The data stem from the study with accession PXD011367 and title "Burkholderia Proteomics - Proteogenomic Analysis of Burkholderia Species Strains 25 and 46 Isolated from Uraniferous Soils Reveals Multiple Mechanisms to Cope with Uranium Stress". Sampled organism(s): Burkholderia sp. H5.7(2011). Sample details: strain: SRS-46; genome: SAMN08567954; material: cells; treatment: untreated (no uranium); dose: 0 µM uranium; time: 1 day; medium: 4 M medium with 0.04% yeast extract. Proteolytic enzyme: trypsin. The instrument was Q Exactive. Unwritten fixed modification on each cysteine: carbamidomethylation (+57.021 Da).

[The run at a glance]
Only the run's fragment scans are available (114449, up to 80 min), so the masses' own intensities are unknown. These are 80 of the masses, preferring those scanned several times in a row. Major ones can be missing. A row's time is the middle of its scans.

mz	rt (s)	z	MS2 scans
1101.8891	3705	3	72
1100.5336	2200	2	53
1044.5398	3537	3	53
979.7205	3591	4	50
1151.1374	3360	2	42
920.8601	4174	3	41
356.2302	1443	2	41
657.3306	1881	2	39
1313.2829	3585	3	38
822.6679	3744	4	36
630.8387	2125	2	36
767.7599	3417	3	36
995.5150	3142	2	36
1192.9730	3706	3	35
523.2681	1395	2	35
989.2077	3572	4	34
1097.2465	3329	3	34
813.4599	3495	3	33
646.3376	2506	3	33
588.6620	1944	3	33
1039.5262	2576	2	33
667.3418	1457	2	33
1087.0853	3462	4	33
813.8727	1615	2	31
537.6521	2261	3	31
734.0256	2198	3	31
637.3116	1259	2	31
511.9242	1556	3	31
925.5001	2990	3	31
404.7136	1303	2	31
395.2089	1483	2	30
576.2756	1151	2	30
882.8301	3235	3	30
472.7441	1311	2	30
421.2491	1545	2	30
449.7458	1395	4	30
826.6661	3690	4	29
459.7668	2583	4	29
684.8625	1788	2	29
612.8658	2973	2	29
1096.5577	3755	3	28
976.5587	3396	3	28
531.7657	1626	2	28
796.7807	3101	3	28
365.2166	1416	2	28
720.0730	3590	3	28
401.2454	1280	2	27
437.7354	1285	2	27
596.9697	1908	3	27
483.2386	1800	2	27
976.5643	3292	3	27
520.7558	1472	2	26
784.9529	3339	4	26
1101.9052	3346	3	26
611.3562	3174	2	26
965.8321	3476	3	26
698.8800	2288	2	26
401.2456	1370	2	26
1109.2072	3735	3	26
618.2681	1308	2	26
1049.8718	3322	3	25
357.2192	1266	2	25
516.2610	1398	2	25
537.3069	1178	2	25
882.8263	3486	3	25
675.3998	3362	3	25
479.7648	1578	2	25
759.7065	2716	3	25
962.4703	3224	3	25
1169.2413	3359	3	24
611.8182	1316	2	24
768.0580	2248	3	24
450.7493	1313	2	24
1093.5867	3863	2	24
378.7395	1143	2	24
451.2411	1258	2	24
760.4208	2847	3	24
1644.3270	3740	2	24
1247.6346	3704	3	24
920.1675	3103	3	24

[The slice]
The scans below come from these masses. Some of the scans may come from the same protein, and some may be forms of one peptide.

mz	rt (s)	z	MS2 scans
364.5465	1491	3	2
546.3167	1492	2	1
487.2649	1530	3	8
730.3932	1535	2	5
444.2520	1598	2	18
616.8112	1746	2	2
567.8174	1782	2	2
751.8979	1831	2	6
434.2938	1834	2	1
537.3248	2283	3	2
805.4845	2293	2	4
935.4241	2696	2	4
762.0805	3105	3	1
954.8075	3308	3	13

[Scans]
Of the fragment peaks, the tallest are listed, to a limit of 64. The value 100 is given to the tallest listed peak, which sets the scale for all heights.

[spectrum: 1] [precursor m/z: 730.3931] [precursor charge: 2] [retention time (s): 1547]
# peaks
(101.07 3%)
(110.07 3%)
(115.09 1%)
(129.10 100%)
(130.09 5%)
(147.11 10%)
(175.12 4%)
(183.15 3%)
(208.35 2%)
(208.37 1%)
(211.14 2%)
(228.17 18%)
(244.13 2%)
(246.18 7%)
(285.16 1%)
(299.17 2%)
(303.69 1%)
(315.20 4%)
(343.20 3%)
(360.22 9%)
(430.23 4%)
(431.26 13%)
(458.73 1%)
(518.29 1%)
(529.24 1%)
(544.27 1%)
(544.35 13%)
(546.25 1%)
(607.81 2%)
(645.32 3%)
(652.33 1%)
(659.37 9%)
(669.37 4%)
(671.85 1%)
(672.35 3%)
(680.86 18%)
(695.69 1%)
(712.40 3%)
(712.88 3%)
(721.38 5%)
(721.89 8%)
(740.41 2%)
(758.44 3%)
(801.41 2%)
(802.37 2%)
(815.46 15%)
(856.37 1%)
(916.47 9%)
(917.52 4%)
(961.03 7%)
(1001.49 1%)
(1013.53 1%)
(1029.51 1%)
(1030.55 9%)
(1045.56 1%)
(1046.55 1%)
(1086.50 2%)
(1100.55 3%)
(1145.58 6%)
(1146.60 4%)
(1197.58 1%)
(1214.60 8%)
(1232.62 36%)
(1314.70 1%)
Peak identities: y1+ (147.11), y2+ (246.18), y3+ (360.22), y4+ (431.26), y5+ (544.35), y6+ (659.37), y7+ (758.44), y8+ (815.46), y10+ (1030.55), y11+ (1145.58), y12+ (1232.62), y13++ (680.86), b2+ (228.17), b3+ (315.20), b4+ (430.23), b5+ (544.27), b6+ (645.32), b8+ (801.41), b9++ (458.73), b10+ (1029.51), b11+ (1100.55), b12+ (1214.60), b12++ (607.81), y1-H2O+ (129.10), y1-NH3+ (130.09), y3-NH3+ (343.20), y10-NH3+ (1013.53), y13-H2O++ (671.85), y13-NH3++ (672.35), b2-NH3+ (211.14), b12-NH3+ (1197.58), p-H2O++ (721.38), p-NH3++ (721.89), internal ANV (285.16), internal IAN (299.17)
Leading candidate: VKSDNTGVDIANVK
Assignment confidence: 99%

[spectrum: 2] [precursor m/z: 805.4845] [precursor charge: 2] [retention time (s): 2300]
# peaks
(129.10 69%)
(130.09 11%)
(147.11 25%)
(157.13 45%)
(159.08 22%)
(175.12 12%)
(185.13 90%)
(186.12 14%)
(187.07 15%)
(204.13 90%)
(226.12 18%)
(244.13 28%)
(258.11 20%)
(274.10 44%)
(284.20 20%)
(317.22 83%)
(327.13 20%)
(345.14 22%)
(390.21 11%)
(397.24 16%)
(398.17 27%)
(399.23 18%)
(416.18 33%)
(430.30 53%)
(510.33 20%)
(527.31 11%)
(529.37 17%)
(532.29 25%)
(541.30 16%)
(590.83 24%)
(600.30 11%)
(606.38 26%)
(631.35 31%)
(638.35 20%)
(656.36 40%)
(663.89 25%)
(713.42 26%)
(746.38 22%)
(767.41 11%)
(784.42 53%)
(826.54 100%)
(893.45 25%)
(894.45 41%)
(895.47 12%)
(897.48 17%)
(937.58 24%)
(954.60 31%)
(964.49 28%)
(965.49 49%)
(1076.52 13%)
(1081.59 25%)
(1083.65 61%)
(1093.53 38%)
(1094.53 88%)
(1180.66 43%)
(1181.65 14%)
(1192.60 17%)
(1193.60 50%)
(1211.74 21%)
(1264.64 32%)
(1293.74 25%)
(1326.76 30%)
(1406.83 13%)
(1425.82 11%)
Peak identities: y1+ (147.11), y2+ (204.13), y3+ (317.22), y4+ (430.30), y5+ (529.37), y8+ (826.54), y9+ (954.60), y10+ (1083.65), y11+ (1211.74), y11++ (606.38), y12+ (1326.76), y12++ (663.89), y13+ (1425.82), y13++ (713.42), b2+ (185.13), b3+ (284.20), b4+ (399.23), b6+ (656.36), b7+ (784.42), b10+ (1081.59), b10++ (541.30), b11+ (1180.66), b11++ (590.83), b12+ (1293.74), b13+ (1406.83), y1-H2O+ (129.10), y1-NH3+ (130.09), y2-H2O+ (186.12), y9-NH3+ (937.58), b6-H2O+ (638.35), b10-H2O++ (532.29), a2+ (157.13), internal QP (226.12), internal DK (244.13), internal EQ (258.11), internal PSLV (397.24), internal PSLVI (510.33)
Leading candidate: ALVDKEQPSLVILGK
Assignment confidence: 99%

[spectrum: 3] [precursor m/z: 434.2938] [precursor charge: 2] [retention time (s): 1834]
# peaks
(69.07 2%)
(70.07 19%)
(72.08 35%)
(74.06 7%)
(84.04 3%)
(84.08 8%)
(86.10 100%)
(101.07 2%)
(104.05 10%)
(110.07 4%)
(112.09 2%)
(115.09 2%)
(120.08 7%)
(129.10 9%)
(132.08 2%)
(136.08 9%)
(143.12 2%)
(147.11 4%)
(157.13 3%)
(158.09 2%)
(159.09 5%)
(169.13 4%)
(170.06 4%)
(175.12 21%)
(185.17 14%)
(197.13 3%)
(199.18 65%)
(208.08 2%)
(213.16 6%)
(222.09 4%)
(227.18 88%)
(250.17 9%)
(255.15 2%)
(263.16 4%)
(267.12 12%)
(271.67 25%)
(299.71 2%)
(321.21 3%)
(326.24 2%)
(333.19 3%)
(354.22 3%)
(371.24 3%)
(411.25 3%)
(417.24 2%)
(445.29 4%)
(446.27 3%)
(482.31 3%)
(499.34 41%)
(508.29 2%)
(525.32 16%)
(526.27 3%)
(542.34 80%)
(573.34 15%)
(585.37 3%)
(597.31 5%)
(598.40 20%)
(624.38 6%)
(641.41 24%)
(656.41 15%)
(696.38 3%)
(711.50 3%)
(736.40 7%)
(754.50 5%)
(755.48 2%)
Peak identities: y1+ (175.12), y3+ (445.29), y4+ (542.34), y4++ (271.67), y5+ (641.41), y5++ (321.21), y6+ (754.50), b2+ (227.18), b3+ (326.24), y1-NH3+ (158.09), y4-NH3+ (525.32), y4-NH3++ (263.16), y5-NH3+ (624.38), a2+ (199.18), internal VP-CO (169.13), internal LV-CO (185.17), internal VP (197.13), internal LV (213.16), Imm-P (70.07), Imm-V (72.08), Imm-L/I (86.10), Imm-R-NH3 (112.09)
Leading candidate: ILVPVK(carb)R
Assignment confidence: 70%
Not ruled out: LLVPVK(carb)R 20%
I/L variants: identical fragment masses.

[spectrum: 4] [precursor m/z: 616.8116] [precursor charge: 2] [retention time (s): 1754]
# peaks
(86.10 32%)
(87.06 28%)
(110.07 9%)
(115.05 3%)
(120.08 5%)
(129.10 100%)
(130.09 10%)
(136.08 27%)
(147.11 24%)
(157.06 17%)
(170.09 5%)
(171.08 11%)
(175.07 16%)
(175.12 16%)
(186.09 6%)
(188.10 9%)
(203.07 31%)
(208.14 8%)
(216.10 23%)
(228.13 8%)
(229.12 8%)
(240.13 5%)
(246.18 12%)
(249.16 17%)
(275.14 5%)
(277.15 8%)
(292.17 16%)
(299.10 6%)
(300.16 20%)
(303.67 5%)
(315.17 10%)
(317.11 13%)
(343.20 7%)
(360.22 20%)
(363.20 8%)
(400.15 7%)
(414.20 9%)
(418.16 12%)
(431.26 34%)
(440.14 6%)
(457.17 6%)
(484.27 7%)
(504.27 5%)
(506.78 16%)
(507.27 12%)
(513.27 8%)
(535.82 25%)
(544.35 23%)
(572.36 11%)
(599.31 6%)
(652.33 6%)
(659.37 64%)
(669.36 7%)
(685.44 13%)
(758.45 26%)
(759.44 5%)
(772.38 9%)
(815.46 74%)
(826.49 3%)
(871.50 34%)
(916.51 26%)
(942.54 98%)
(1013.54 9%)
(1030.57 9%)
Against scan 1, this peptide measures about 227.16 Da lighter. The peaks in common include scan 1's y1+, y2+, y3+, y4+, y5+, y6+, y7+ and y8+. Shifted by that mass: scan 1's b4+ to 203.07 (b2+ here), b5+ to 317.11 (b3+ here), b6+ to 418.16 (b4+ here).
Peak identities: y1+ (147.11), y2+ (246.18), y3+ (360.22), y4+ (431.26), y5+ (544.35), y6+ (659.37), y7+ (758.45), y8+ (815.46), y9+ (916.51), b2+ (203.07), b3+ (317.11), b4+ (418.16), y1-H2O+ (129.10), y1-NH3+ (130.09), y3-NH3+ (343.20), y10-H2O++ (506.78), y10-NH3++ (507.27), b3-H2O+ (299.10), b4-H2O+ (400.15), b5-H2O+ (457.17), a2+ (175.07), internal AN (186.09), internal NT-CO (188.10), internal NT (216.10), internal DI (229.12), internal DIA (300.16), internal DIAN (414.20), Imm-L/I (86.10), Imm-N (87.06)
Leading candidate: SDNTGVDIANVK
Assignment confidence: 99%
Likely also present: YKAGELAQVVR, charge 2, m/z 617.35; its peaks: y1+ (175.12), b2+ (292.17), b3+ (363.20), y6+ (685.44), y8+ (871.50), y9+ (942.54)

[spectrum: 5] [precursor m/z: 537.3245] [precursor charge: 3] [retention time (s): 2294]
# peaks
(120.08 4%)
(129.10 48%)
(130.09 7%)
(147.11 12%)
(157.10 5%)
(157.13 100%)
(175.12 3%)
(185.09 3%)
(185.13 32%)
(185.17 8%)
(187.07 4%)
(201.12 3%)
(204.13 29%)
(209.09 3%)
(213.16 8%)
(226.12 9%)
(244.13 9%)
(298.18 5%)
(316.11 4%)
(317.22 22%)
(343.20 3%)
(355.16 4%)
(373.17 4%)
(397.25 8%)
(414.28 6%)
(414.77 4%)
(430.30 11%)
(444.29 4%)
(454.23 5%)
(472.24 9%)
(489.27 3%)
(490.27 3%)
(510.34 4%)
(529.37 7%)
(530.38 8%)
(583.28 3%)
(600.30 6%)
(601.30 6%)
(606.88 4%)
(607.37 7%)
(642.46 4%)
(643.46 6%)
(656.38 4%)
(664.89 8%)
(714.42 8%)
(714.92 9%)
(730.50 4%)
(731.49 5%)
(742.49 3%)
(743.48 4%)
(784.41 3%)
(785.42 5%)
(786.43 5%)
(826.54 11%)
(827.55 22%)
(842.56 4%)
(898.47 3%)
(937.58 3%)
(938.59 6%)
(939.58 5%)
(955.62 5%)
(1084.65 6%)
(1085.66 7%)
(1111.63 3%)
The same neutral mass as scan 2, in a different charge state and at about the same time. Recurring here: scan 2's b2+, b7+, y1+, y2+, y3+, y4+, y5+ and y8+.
Peak identities: y1+ (147.11), y2+ (204.13), y3+ (317.22), y4+ (430.30), y5+ (529.37), y6+ (642.46), y8+ (826.54), b2+ (185.13), b7+ (784.41), y1-H2O+ (129.10), y1-NH3+ (130.09), y9-NH3+ (937.58), a2+ (157.13), internal PS-CO (157.10), internal PS (185.09), internal LV-CO (185.17), internal SL (201.12), internal LV (213.16), internal QP (226.12), internal DK (244.13), internal PSL (298.18), internal VDK (343.20), internal EQP (355.16), internal DKE (373.17), internal PSLV (397.25), internal VDKE (472.24)
Leading candidate: ALVDKEQPSLVILGK
Assignment confidence: 99%

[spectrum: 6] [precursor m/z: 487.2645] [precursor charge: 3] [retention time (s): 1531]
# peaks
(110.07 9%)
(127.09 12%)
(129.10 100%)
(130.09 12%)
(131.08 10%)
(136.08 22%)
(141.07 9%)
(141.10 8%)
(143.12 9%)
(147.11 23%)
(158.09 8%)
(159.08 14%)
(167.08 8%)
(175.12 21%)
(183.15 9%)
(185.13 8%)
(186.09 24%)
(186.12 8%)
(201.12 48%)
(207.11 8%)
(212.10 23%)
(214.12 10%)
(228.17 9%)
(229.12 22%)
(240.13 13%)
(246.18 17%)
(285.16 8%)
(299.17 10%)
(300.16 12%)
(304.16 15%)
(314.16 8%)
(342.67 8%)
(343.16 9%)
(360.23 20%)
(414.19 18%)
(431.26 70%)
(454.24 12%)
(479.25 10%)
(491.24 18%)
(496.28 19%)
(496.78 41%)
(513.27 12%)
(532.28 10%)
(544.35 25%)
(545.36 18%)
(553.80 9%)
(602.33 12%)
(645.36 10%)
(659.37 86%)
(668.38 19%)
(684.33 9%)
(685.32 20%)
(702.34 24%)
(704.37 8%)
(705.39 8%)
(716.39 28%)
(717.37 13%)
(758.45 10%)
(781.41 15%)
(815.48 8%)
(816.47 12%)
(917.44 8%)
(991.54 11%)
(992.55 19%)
The same neutral mass as scan 1, in a different charge state and at about the same time. Recurring here: that scan's b2+, y1+, y2+, y3+, y4+, y5+, y6+ and y7+.
Peak identities: y1+ (147.11), y2+ (246.18), y3+ (360.23), y4+ (431.26), y5+ (544.35), y6+ (659.37), y7+ (758.45), y13+++ (454.24), b2+ (228.17), b7+ (702.34), y1-H2O+ (129.10), y1-NH3+ (130.09), b6-H2O++ (314.16), b7-H2O+ (684.33), b7-H2O++ (342.67), b7-NH3++ (343.16), internal ANV (285.16), internal IAN (299.17), internal DIA (300.16)
Leading candidate: VKSDNTGVDIANVK
Assignment confidence: 99%

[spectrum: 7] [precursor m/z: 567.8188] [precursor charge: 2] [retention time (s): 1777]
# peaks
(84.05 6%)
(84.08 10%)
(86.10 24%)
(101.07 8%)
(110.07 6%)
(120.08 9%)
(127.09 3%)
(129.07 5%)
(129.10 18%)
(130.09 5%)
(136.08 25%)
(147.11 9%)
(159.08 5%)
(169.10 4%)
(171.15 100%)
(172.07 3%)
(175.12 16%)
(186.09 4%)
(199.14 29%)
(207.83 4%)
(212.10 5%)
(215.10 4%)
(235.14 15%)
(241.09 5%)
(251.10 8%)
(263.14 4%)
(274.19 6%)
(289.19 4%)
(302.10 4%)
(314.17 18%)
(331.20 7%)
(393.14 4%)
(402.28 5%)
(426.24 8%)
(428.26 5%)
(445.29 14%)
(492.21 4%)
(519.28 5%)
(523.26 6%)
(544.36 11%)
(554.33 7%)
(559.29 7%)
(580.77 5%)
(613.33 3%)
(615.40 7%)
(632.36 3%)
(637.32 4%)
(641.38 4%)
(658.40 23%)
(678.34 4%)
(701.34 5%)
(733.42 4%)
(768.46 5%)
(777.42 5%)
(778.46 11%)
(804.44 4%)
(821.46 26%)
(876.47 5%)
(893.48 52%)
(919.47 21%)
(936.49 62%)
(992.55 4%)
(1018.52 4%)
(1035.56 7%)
Peak identities: y1+ (175.12), y2+ (274.19), y3+ (445.29), y4+ (544.36), y5+ (658.40), y6+ (821.46), y7+ (936.49), y8+ (1035.56), b2+ (199.14), b3+ (314.17), y3-NH3+ (428.26), y5-NH3+ (641.38), y6-NH3+ (804.44), y7-NH3+ (919.47), a2+ (171.15), internal VD (215.10), internal DYN (393.14), internal VDYN (492.21), Imm-Y (136.08)
Leading candidate: VVDYNVK(carb)VR
Assignment confidence: 90%

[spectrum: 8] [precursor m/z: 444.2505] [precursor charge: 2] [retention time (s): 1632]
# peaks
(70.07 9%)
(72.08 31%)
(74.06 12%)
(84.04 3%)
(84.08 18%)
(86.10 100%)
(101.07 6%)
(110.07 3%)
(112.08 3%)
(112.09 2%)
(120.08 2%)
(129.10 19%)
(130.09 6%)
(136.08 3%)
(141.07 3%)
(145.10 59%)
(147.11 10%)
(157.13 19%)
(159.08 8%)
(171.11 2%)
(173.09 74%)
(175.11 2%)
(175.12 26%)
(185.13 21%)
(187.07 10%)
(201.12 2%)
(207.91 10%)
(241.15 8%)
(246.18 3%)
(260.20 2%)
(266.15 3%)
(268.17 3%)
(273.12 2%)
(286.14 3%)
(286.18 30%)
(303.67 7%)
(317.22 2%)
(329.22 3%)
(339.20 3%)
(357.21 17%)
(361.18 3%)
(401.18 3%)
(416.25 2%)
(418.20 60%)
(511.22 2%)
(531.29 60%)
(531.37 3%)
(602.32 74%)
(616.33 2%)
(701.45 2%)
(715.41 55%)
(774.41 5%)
Peak identities: y1+ (175.12), y3+ (361.18), y4+ (418.20), y5+ (531.29), y5++ (266.15), y6+ (602.32), y7+ (715.41), b2+ (173.09), b3+ (286.18), b4+ (357.21), y2-NH3+ (273.12), y4-NH3+ (401.18), b3-H2O+ (268.17), b4-H2O+ (339.20), a1+ (74.06), a2+ (145.10), a4+ (329.22), internal AL-CO (157.13), internal AD-CO (159.08), internal IG (171.11), internal AL (185.13), internal AD (187.07), Imm-L/I (86.10), Imm-R-NH3 (112.09)
Leading candidate: TALAIGADR
Assignment confidence: 99%

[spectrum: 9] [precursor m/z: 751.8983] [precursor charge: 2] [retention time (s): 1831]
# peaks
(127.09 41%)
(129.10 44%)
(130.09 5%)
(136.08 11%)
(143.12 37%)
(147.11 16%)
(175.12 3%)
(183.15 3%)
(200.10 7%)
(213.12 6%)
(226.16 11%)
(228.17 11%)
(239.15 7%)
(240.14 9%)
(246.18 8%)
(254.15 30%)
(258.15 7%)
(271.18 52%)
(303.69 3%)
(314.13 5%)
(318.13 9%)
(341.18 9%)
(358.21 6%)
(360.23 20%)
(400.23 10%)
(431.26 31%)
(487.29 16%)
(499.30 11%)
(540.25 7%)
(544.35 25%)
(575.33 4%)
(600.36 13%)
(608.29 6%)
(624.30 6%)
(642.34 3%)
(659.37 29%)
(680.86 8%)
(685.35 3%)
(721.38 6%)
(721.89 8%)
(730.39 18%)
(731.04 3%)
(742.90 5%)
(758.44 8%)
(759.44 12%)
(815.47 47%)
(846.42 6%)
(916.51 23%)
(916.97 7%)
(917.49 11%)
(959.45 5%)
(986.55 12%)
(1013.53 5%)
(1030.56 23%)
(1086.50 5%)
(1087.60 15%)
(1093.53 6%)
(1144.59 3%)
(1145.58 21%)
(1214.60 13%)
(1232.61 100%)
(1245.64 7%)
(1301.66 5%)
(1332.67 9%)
Against scan 6, this peptide measures about 43.01 Da heavier. The peaks in common include scan 6's y1+, y2+, y3+, y4+, y5+, y6+ and y7+. Moved by the same mass: that scan's b2+ to 271.18.
Peak identities: y1+ (147.11), y2+ (246.18), y3+ (360.23), y4+ (431.26), y5+ (544.35), y6+ (659.37), y7+ (758.44), y8+ (815.47), y9+ (916.51), y10+ (1030.56), y11+ (1145.58), y12+ (1232.61), b2+ (271.18), b3+ (358.21), b9+ (959.45), y1-H2O+ (129.10), y1-NH3+ (130.09), y2-H2O+ (228.17), y6-NH3+ (642.34), y10-NH3+ (1013.53), y12-H2O+ (1214.60), y12-NH3++ (608.29), b2-NH3+ (254.15), b3-NH3+ (341.18), p-H2O++ (742.90), internal TGV-H2O (240.14), internal TGV (258.15)
Leading candidate: VK(carb)SDNTGVDIANVK
Assignment confidence: 65%
Not ruled out: (carb)-VKSDNTGVDIANVK 20%
The doubt is over which residue is modified.

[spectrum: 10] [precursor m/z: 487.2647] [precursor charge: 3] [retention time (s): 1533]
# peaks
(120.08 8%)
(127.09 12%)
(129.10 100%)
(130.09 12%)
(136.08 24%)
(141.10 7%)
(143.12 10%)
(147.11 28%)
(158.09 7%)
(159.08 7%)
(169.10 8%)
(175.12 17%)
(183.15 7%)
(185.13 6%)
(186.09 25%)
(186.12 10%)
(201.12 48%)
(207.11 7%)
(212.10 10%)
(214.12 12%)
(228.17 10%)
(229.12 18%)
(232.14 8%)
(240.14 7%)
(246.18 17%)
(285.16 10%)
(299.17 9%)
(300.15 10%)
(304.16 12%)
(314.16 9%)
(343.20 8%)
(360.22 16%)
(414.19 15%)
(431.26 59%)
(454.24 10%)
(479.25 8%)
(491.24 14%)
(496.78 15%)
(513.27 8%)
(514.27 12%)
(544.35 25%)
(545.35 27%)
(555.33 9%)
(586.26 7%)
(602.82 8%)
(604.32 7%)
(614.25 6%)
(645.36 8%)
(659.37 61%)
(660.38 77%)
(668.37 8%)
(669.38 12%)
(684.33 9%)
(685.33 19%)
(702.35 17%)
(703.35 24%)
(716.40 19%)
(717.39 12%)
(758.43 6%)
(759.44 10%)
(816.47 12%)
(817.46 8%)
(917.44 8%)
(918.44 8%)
Same precursor as scan 6 and at about the same time. Recurring here: scan 6's y1+, y2+, y3+, y4+, y5+, y6+, y7+ and y13+++.
Peak identities: y1+ (147.11), y2+ (246.18), y3+ (360.22), y4+ (431.26), y5+ (544.35), y6+ (659.37), y7+ (758.43), y13+++ (454.24), b2+ (228.17), b7+ (702.35), y1-H2O+ (129.10), y1-NH3+ (130.09), y3-NH3+ (343.20), b6-H2O++ (314.16), b7-H2O+ (684.33), internal ANV (285.16), internal IAN (299.17)
Leading candidate: VKSDNTGVDIANVK
Assignment confidence: 99%

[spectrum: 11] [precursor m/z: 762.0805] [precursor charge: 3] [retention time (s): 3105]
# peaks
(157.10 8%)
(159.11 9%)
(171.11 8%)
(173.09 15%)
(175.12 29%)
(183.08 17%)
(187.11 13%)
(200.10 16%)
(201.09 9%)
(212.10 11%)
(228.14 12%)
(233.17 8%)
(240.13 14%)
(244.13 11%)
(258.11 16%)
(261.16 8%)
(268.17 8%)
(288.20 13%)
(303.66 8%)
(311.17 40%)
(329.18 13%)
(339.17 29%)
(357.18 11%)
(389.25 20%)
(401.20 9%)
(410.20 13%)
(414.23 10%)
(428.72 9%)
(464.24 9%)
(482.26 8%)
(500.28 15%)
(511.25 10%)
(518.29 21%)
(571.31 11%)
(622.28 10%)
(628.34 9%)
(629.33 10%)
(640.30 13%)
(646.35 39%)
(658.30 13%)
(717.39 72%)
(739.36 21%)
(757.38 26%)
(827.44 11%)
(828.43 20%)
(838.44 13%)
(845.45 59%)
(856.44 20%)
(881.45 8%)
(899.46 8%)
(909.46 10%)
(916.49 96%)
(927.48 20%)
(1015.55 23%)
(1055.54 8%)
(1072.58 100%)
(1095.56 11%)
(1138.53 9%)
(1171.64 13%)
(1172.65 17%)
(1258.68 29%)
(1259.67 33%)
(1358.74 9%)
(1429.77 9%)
Peak identities: y1+ (175.12), y2+ (288.20), y3+ (389.25), y4+ (518.29), y5+ (646.35), y6+ (717.39), y7+ (845.45), y8+ (916.49), y9+ (1015.55), y10+ (1072.58), y11+ (1171.64), y12+ (1258.68), b2+ (201.09), b3+ (258.11), b7+ (658.30), b8+ (757.38), b9+ (856.44), b10+ (927.48), y5-H2O+ (628.34), y5-NH3+ (629.33), y7-H2O+ (827.44), y7-NH3+ (828.43), y8-NH3+ (899.46), y10-NH3+ (1055.54), b2-H2O+ (183.08), b5-H2O+ (410.20), b6-H2O+ (511.25), b7-H2O+ (640.30), b8-H2O+ (739.36), b9-H2O+ (838.44), b10-H2O+ (909.46), b12-H2O+ (1095.56), a2+ (173.09), internal VG (157.10), internal VS-CO (159.11), internal AV (171.11), internal VS (187.11), internal AQ (200.10), internal GAV (228.14), internal SVG (244.13), internal GAVT (329.18), internal AVTE (401.20), y11+ isotope (1172.65), y12+ isotope (1259.67)
Leading candidate: EAGAVTEVVAVSVGVAQAQETLR
Assignment confidence: 85%
Not ruled out: EAGVATEVVAVSVGVAQAQETLR 10%
The peaks leave doubt about the order of one residue pair.

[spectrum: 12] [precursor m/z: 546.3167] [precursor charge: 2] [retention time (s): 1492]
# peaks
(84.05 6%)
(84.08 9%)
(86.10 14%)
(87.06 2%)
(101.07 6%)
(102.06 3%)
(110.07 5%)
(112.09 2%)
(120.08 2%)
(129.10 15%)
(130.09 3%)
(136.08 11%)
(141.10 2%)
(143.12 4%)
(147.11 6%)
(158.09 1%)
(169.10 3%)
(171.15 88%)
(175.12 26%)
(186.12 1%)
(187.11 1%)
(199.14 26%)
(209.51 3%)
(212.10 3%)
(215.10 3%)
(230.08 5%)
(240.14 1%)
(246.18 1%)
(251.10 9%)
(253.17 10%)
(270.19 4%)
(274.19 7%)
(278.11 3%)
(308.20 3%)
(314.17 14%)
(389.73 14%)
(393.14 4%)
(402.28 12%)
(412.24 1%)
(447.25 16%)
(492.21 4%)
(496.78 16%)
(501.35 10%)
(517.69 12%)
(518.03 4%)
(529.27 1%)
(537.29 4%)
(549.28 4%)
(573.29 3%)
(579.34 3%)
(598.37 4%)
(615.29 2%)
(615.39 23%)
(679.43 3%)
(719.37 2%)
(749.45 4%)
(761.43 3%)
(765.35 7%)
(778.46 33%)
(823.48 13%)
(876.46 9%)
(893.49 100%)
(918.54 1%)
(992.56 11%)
Compared with scan 7, the neutral mass is about 43.00 Da lighter. Shared peaks include scan 7's b2+, b3+, y1+ and y2+. Shifted by that mass: that scan's y3+ to 402.28, y4+ to 501.35, y5+ to 615.39, y6+ to 778.46, y7+ to 893.49.
Peak identities: y1+ (175.12), y2+ (274.19), y3+ (402.28), y4+ (501.35), y5+ (615.39), y5++ (308.20), y6+ (778.46), y6++ (389.73), y7+ (893.49), y7++ (447.25), y8+ (992.56), y8++ (496.78), b2+ (199.14), b3+ (314.17), y1-NH3+ (158.09), y5-NH3+ (598.37), y6-NH3+ (761.43), y7-NH3+ (876.46), a2+ (171.15), internal VD-CO (187.11), internal VD (215.10), internal YN (278.11), internal DYN (393.14), internal VDYN (492.21), Imm-K-NH3 (84.08), Imm-N (87.06), Imm-R-NH3 (112.09), Imm-Y (136.08)
Leading candidate: VVDYNVKVR
Assignment confidence: 99%

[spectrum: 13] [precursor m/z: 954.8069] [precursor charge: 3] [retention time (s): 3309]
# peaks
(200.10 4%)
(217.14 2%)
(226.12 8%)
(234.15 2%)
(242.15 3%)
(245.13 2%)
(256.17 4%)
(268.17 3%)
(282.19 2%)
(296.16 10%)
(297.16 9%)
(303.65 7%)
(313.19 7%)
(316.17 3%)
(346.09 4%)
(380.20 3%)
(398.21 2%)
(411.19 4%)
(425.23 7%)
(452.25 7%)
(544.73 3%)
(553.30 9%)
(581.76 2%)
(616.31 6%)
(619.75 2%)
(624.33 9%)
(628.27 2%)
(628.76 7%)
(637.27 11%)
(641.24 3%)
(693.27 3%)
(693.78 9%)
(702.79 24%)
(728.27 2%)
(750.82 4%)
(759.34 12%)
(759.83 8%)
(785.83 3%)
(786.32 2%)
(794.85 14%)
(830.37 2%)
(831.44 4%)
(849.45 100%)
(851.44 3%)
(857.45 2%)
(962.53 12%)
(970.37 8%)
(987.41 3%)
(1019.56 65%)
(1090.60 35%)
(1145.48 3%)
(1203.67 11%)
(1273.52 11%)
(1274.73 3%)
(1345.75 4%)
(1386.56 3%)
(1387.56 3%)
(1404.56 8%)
Peak identities: y2+ (234.15), y4+ (452.25), y5+ (553.30), y6+ (624.33), y8+ (849.45), y8++ (425.23), y9+ (962.53), y10+ (1019.56), y11+ (1090.60), y12+ (1203.67), y13+ (1274.73), y14+ (1345.75), b2+ (200.10), b3+ (313.19), b9+ (987.41), b11+ (1145.48), b12+ (1273.52), b13+ (1404.56), y8-H2O+ (831.44), b3-NH3+ (296.16), b4-NH3+ (411.19), b6-NH3+ (641.24), b7-NH3+ (728.27), b9-NH3+ (970.37), b13-H2O+ (1386.56), b13-NH3+ (1387.56), internal ML-CO (217.14), internal PQ (226.12), internal LAG (242.15), internal ML (245.13), internal LAA (256.17), internal GLP (268.17), internal PQA (297.16), internal MLA (316.17), internal DDD (346.09), internal PQAT (398.21), internal PQATFA (616.31)
Leading candidate: QAIDDDSNQTGQMLAALAGLPQATFASK
Assignment confidence: 99%

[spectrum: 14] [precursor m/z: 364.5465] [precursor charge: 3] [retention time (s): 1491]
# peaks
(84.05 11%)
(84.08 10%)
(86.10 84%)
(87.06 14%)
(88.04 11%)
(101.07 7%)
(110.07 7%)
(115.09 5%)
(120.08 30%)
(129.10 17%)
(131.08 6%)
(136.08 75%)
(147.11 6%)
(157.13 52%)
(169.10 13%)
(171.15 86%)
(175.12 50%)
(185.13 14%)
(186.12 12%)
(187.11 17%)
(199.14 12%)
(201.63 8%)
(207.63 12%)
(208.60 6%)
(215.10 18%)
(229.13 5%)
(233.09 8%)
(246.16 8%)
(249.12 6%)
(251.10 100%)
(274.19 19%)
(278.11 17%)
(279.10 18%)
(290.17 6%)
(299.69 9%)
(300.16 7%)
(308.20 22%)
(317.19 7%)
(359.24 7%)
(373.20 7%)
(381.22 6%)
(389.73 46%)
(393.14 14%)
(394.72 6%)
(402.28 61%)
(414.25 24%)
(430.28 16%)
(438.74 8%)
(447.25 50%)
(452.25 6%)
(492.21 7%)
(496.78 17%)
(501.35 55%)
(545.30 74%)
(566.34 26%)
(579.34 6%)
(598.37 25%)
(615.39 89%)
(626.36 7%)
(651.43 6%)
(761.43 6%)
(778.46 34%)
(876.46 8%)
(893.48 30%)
Same neutral mass as scan 12, in a different charge state and at about the same time. Shared peaks include that scan's y4+, y5+, y5++, y6+, y6++, y7+, y7++ and y8++.
Peak identities: y1+ (175.12), y2+ (274.19), y3+ (402.28), y4+ (501.35), y5+ (615.39), y5++ (308.20), y6+ (778.46), y6++ (389.73), y7+ (893.48), y7++ (447.25), y8++ (496.78), b2+ (199.14), y5-NH3+ (598.37), y5-NH3++ (299.69), y6-NH3+ (761.43), y6-NH3++ (381.22), y7-NH3+ (876.46), y7-NH3++ (438.74), a2+ (171.15), internal VD-CO (187.11), internal VD (215.10), internal DY-CO (251.10), internal YN (278.11), internal DY (279.10), internal DYN (393.14), internal VDYN (492.21), Imm-K-NH3 (84.08), Imm-N (87.06), Imm-D (88.04), Imm-Y (136.08)
Leading candidate: VVDYNVKVR
Assignment confidence: 99%

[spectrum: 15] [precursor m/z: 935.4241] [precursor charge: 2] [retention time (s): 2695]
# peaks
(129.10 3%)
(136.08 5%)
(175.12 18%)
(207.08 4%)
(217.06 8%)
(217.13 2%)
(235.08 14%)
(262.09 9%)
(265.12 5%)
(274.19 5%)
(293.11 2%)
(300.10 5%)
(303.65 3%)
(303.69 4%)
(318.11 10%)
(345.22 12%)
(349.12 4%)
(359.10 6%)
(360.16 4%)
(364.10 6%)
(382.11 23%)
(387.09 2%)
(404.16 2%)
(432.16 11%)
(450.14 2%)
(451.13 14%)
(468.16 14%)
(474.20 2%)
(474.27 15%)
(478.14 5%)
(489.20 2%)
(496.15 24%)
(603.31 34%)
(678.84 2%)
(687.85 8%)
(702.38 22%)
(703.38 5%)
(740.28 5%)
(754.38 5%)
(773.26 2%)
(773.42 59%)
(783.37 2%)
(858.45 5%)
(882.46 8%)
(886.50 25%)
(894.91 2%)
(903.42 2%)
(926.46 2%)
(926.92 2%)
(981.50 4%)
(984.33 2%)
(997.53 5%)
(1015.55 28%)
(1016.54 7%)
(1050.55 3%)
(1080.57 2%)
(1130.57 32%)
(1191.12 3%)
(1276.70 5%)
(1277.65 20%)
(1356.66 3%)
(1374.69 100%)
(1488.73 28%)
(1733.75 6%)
Peak identities: y1+ (175.12), y2+ (274.19), y3+ (345.22), y4+ (474.27), y5+ (603.31), y6+ (702.38), y7+ (773.42), y8+ (886.50), y9+ (1015.55), y10+ (1130.57), y11+ (1277.65), y12+ (1374.69), y12++ (687.85), y13+ (1488.73), b2+ (235.08), b3+ (382.11), b4+ (496.15), b6+ (740.28), y9-H2O+ (997.53), y12-H2O++ (678.84), b2-H2O+ (217.06), b3-CH4SO+ (318.11), b3-H2O+ (364.10), b4-CH4SO+ (432.16), b4-H2O+ (478.14), a2+ (207.08), a4+ (468.16), p-CH4SO++ (903.42), p-NH3++ (926.92), internal M(ox)N (262.09), internal SM(ox)N (349.12), internal PFD (360.16), internal NPFD (474.20), internal PFDE (489.20)
Leading candidate: M(ox)SM(ox)NPFDEIAVEEAVR
Assignment confidence: 99%

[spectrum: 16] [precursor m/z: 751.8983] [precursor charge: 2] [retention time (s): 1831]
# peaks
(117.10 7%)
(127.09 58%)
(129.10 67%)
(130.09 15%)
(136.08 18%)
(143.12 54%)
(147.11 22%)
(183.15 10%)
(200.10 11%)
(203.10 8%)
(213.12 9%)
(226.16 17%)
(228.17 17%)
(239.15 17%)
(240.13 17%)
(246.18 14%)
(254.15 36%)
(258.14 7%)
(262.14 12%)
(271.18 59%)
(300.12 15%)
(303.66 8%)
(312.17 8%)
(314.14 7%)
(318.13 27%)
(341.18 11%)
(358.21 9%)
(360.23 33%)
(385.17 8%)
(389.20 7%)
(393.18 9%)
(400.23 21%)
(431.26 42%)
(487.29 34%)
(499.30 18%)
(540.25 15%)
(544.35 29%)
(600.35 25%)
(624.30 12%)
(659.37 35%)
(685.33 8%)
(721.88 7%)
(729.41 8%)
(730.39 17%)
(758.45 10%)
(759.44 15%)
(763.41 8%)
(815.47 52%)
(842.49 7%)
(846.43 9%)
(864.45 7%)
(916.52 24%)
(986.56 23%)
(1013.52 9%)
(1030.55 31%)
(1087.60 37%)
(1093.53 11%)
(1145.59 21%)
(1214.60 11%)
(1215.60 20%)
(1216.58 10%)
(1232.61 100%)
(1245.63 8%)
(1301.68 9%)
Relative to scan 10, this peptide measures about 43.01 Da heavier. Shared peaks include scan 10's y1+, y2+, y3+, y4+, y5+, y6+ and y7+. Moved by the same mass: that scan's b2+ to 271.18.
Peak identities: y1+ (147.11), y2+ (246.18), y3+ (360.23), y4+ (431.26), y5+ (544.35), y6+ (659.37), y7+ (758.45), y8+ (815.47), y9+ (916.52), y10+ (1030.55), y11+ (1145.59), y12+ (1232.61), b2+ (271.18), b3+ (358.21), y1-H2O+ (129.10), y1-NH3+ (130.09), y2-H2O+ (228.17), y10-NH3+ (1013.52), y12-H2O+ (1214.60), y12-NH3+ (1215.60), b2-NH3+ (254.15), b3-NH3+ (341.18), internal TGV-H2O (240.13), internal TGV (258.14)
Leading candidate: VK(carb)SDNTGVDIANVK
Assignment confidence: 85%

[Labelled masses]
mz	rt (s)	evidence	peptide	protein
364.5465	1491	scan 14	VVDYNVKVR	Electron transfer flavoprotein subunit beta (A0A0J5ZHX1)
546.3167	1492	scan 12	VVDYNVKVR	Electron transfer flavoprotein subunit beta (A0A0J5ZHX1)
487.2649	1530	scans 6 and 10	VKSDNTGVDIANVK	Electron transfer flavoprotein subunit beta (A0A0J5ZHX1)
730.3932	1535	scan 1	VKSDNTGVDIANVK	Electron transfer flavoprotein subunit beta (A0A0J5ZHX1)
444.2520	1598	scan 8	TALAIGADR	Electron transfer flavoprotein subunit beta (A0A0J5ZHX1)
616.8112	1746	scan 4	SDNTGVDIANVK	Electron transfer flavoprotein subunit beta (A0A0J5ZHX1)
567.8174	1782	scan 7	VVDYNVK(carb)VR	Electron transfer flavoprotein subunit beta (A0A0J5ZHX1)
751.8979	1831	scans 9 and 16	VK(carb)SDNTGVDIANVK	Electron transfer flavoprotein subunit beta (A0A0J5ZHX1)
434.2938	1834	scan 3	ILVPVK(carb)R (I or L uncertain)	Electron transfer flavoprotein subunit beta (A0A0J5ZHX1)
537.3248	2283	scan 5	ALVDKEQPSLVILGK	a variant or close relative of Electron transfer flavoprotein subunit beta (A0A0J5ZHX1)
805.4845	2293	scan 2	ALVDKEQPSLVILGK	a variant or close relative of Electron transfer flavoprotein subunit beta (A0A0J5ZHX1)
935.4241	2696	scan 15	M(ox)SM(ox)NPFDEIAVEEAVR	Electron transfer flavoprotein subunit beta (A0A0J5ZHX1)
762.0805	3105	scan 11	EAGAVTEVVAVSVGVAQAQETLR	a variant or close relative of Electron transfer flavoprotein subunit beta (A0A0J5ZHX1)
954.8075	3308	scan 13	QAIDDDSNQTGQMLAALAGLPQATFASK	Electron transfer flavoprotein subunit beta (A0A0J5ZHX1)

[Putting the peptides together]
- Scans 1, 2, 3, 4, 5, 6, 7, 8, 9, 10, 11, 12, 13, 14, 15 and 16: 9 peptides of Electron transfer flavoprotein subunit beta (VL15_26675, A0A0J5ZHX1, Burkholderia cepacia) or of its close relatives.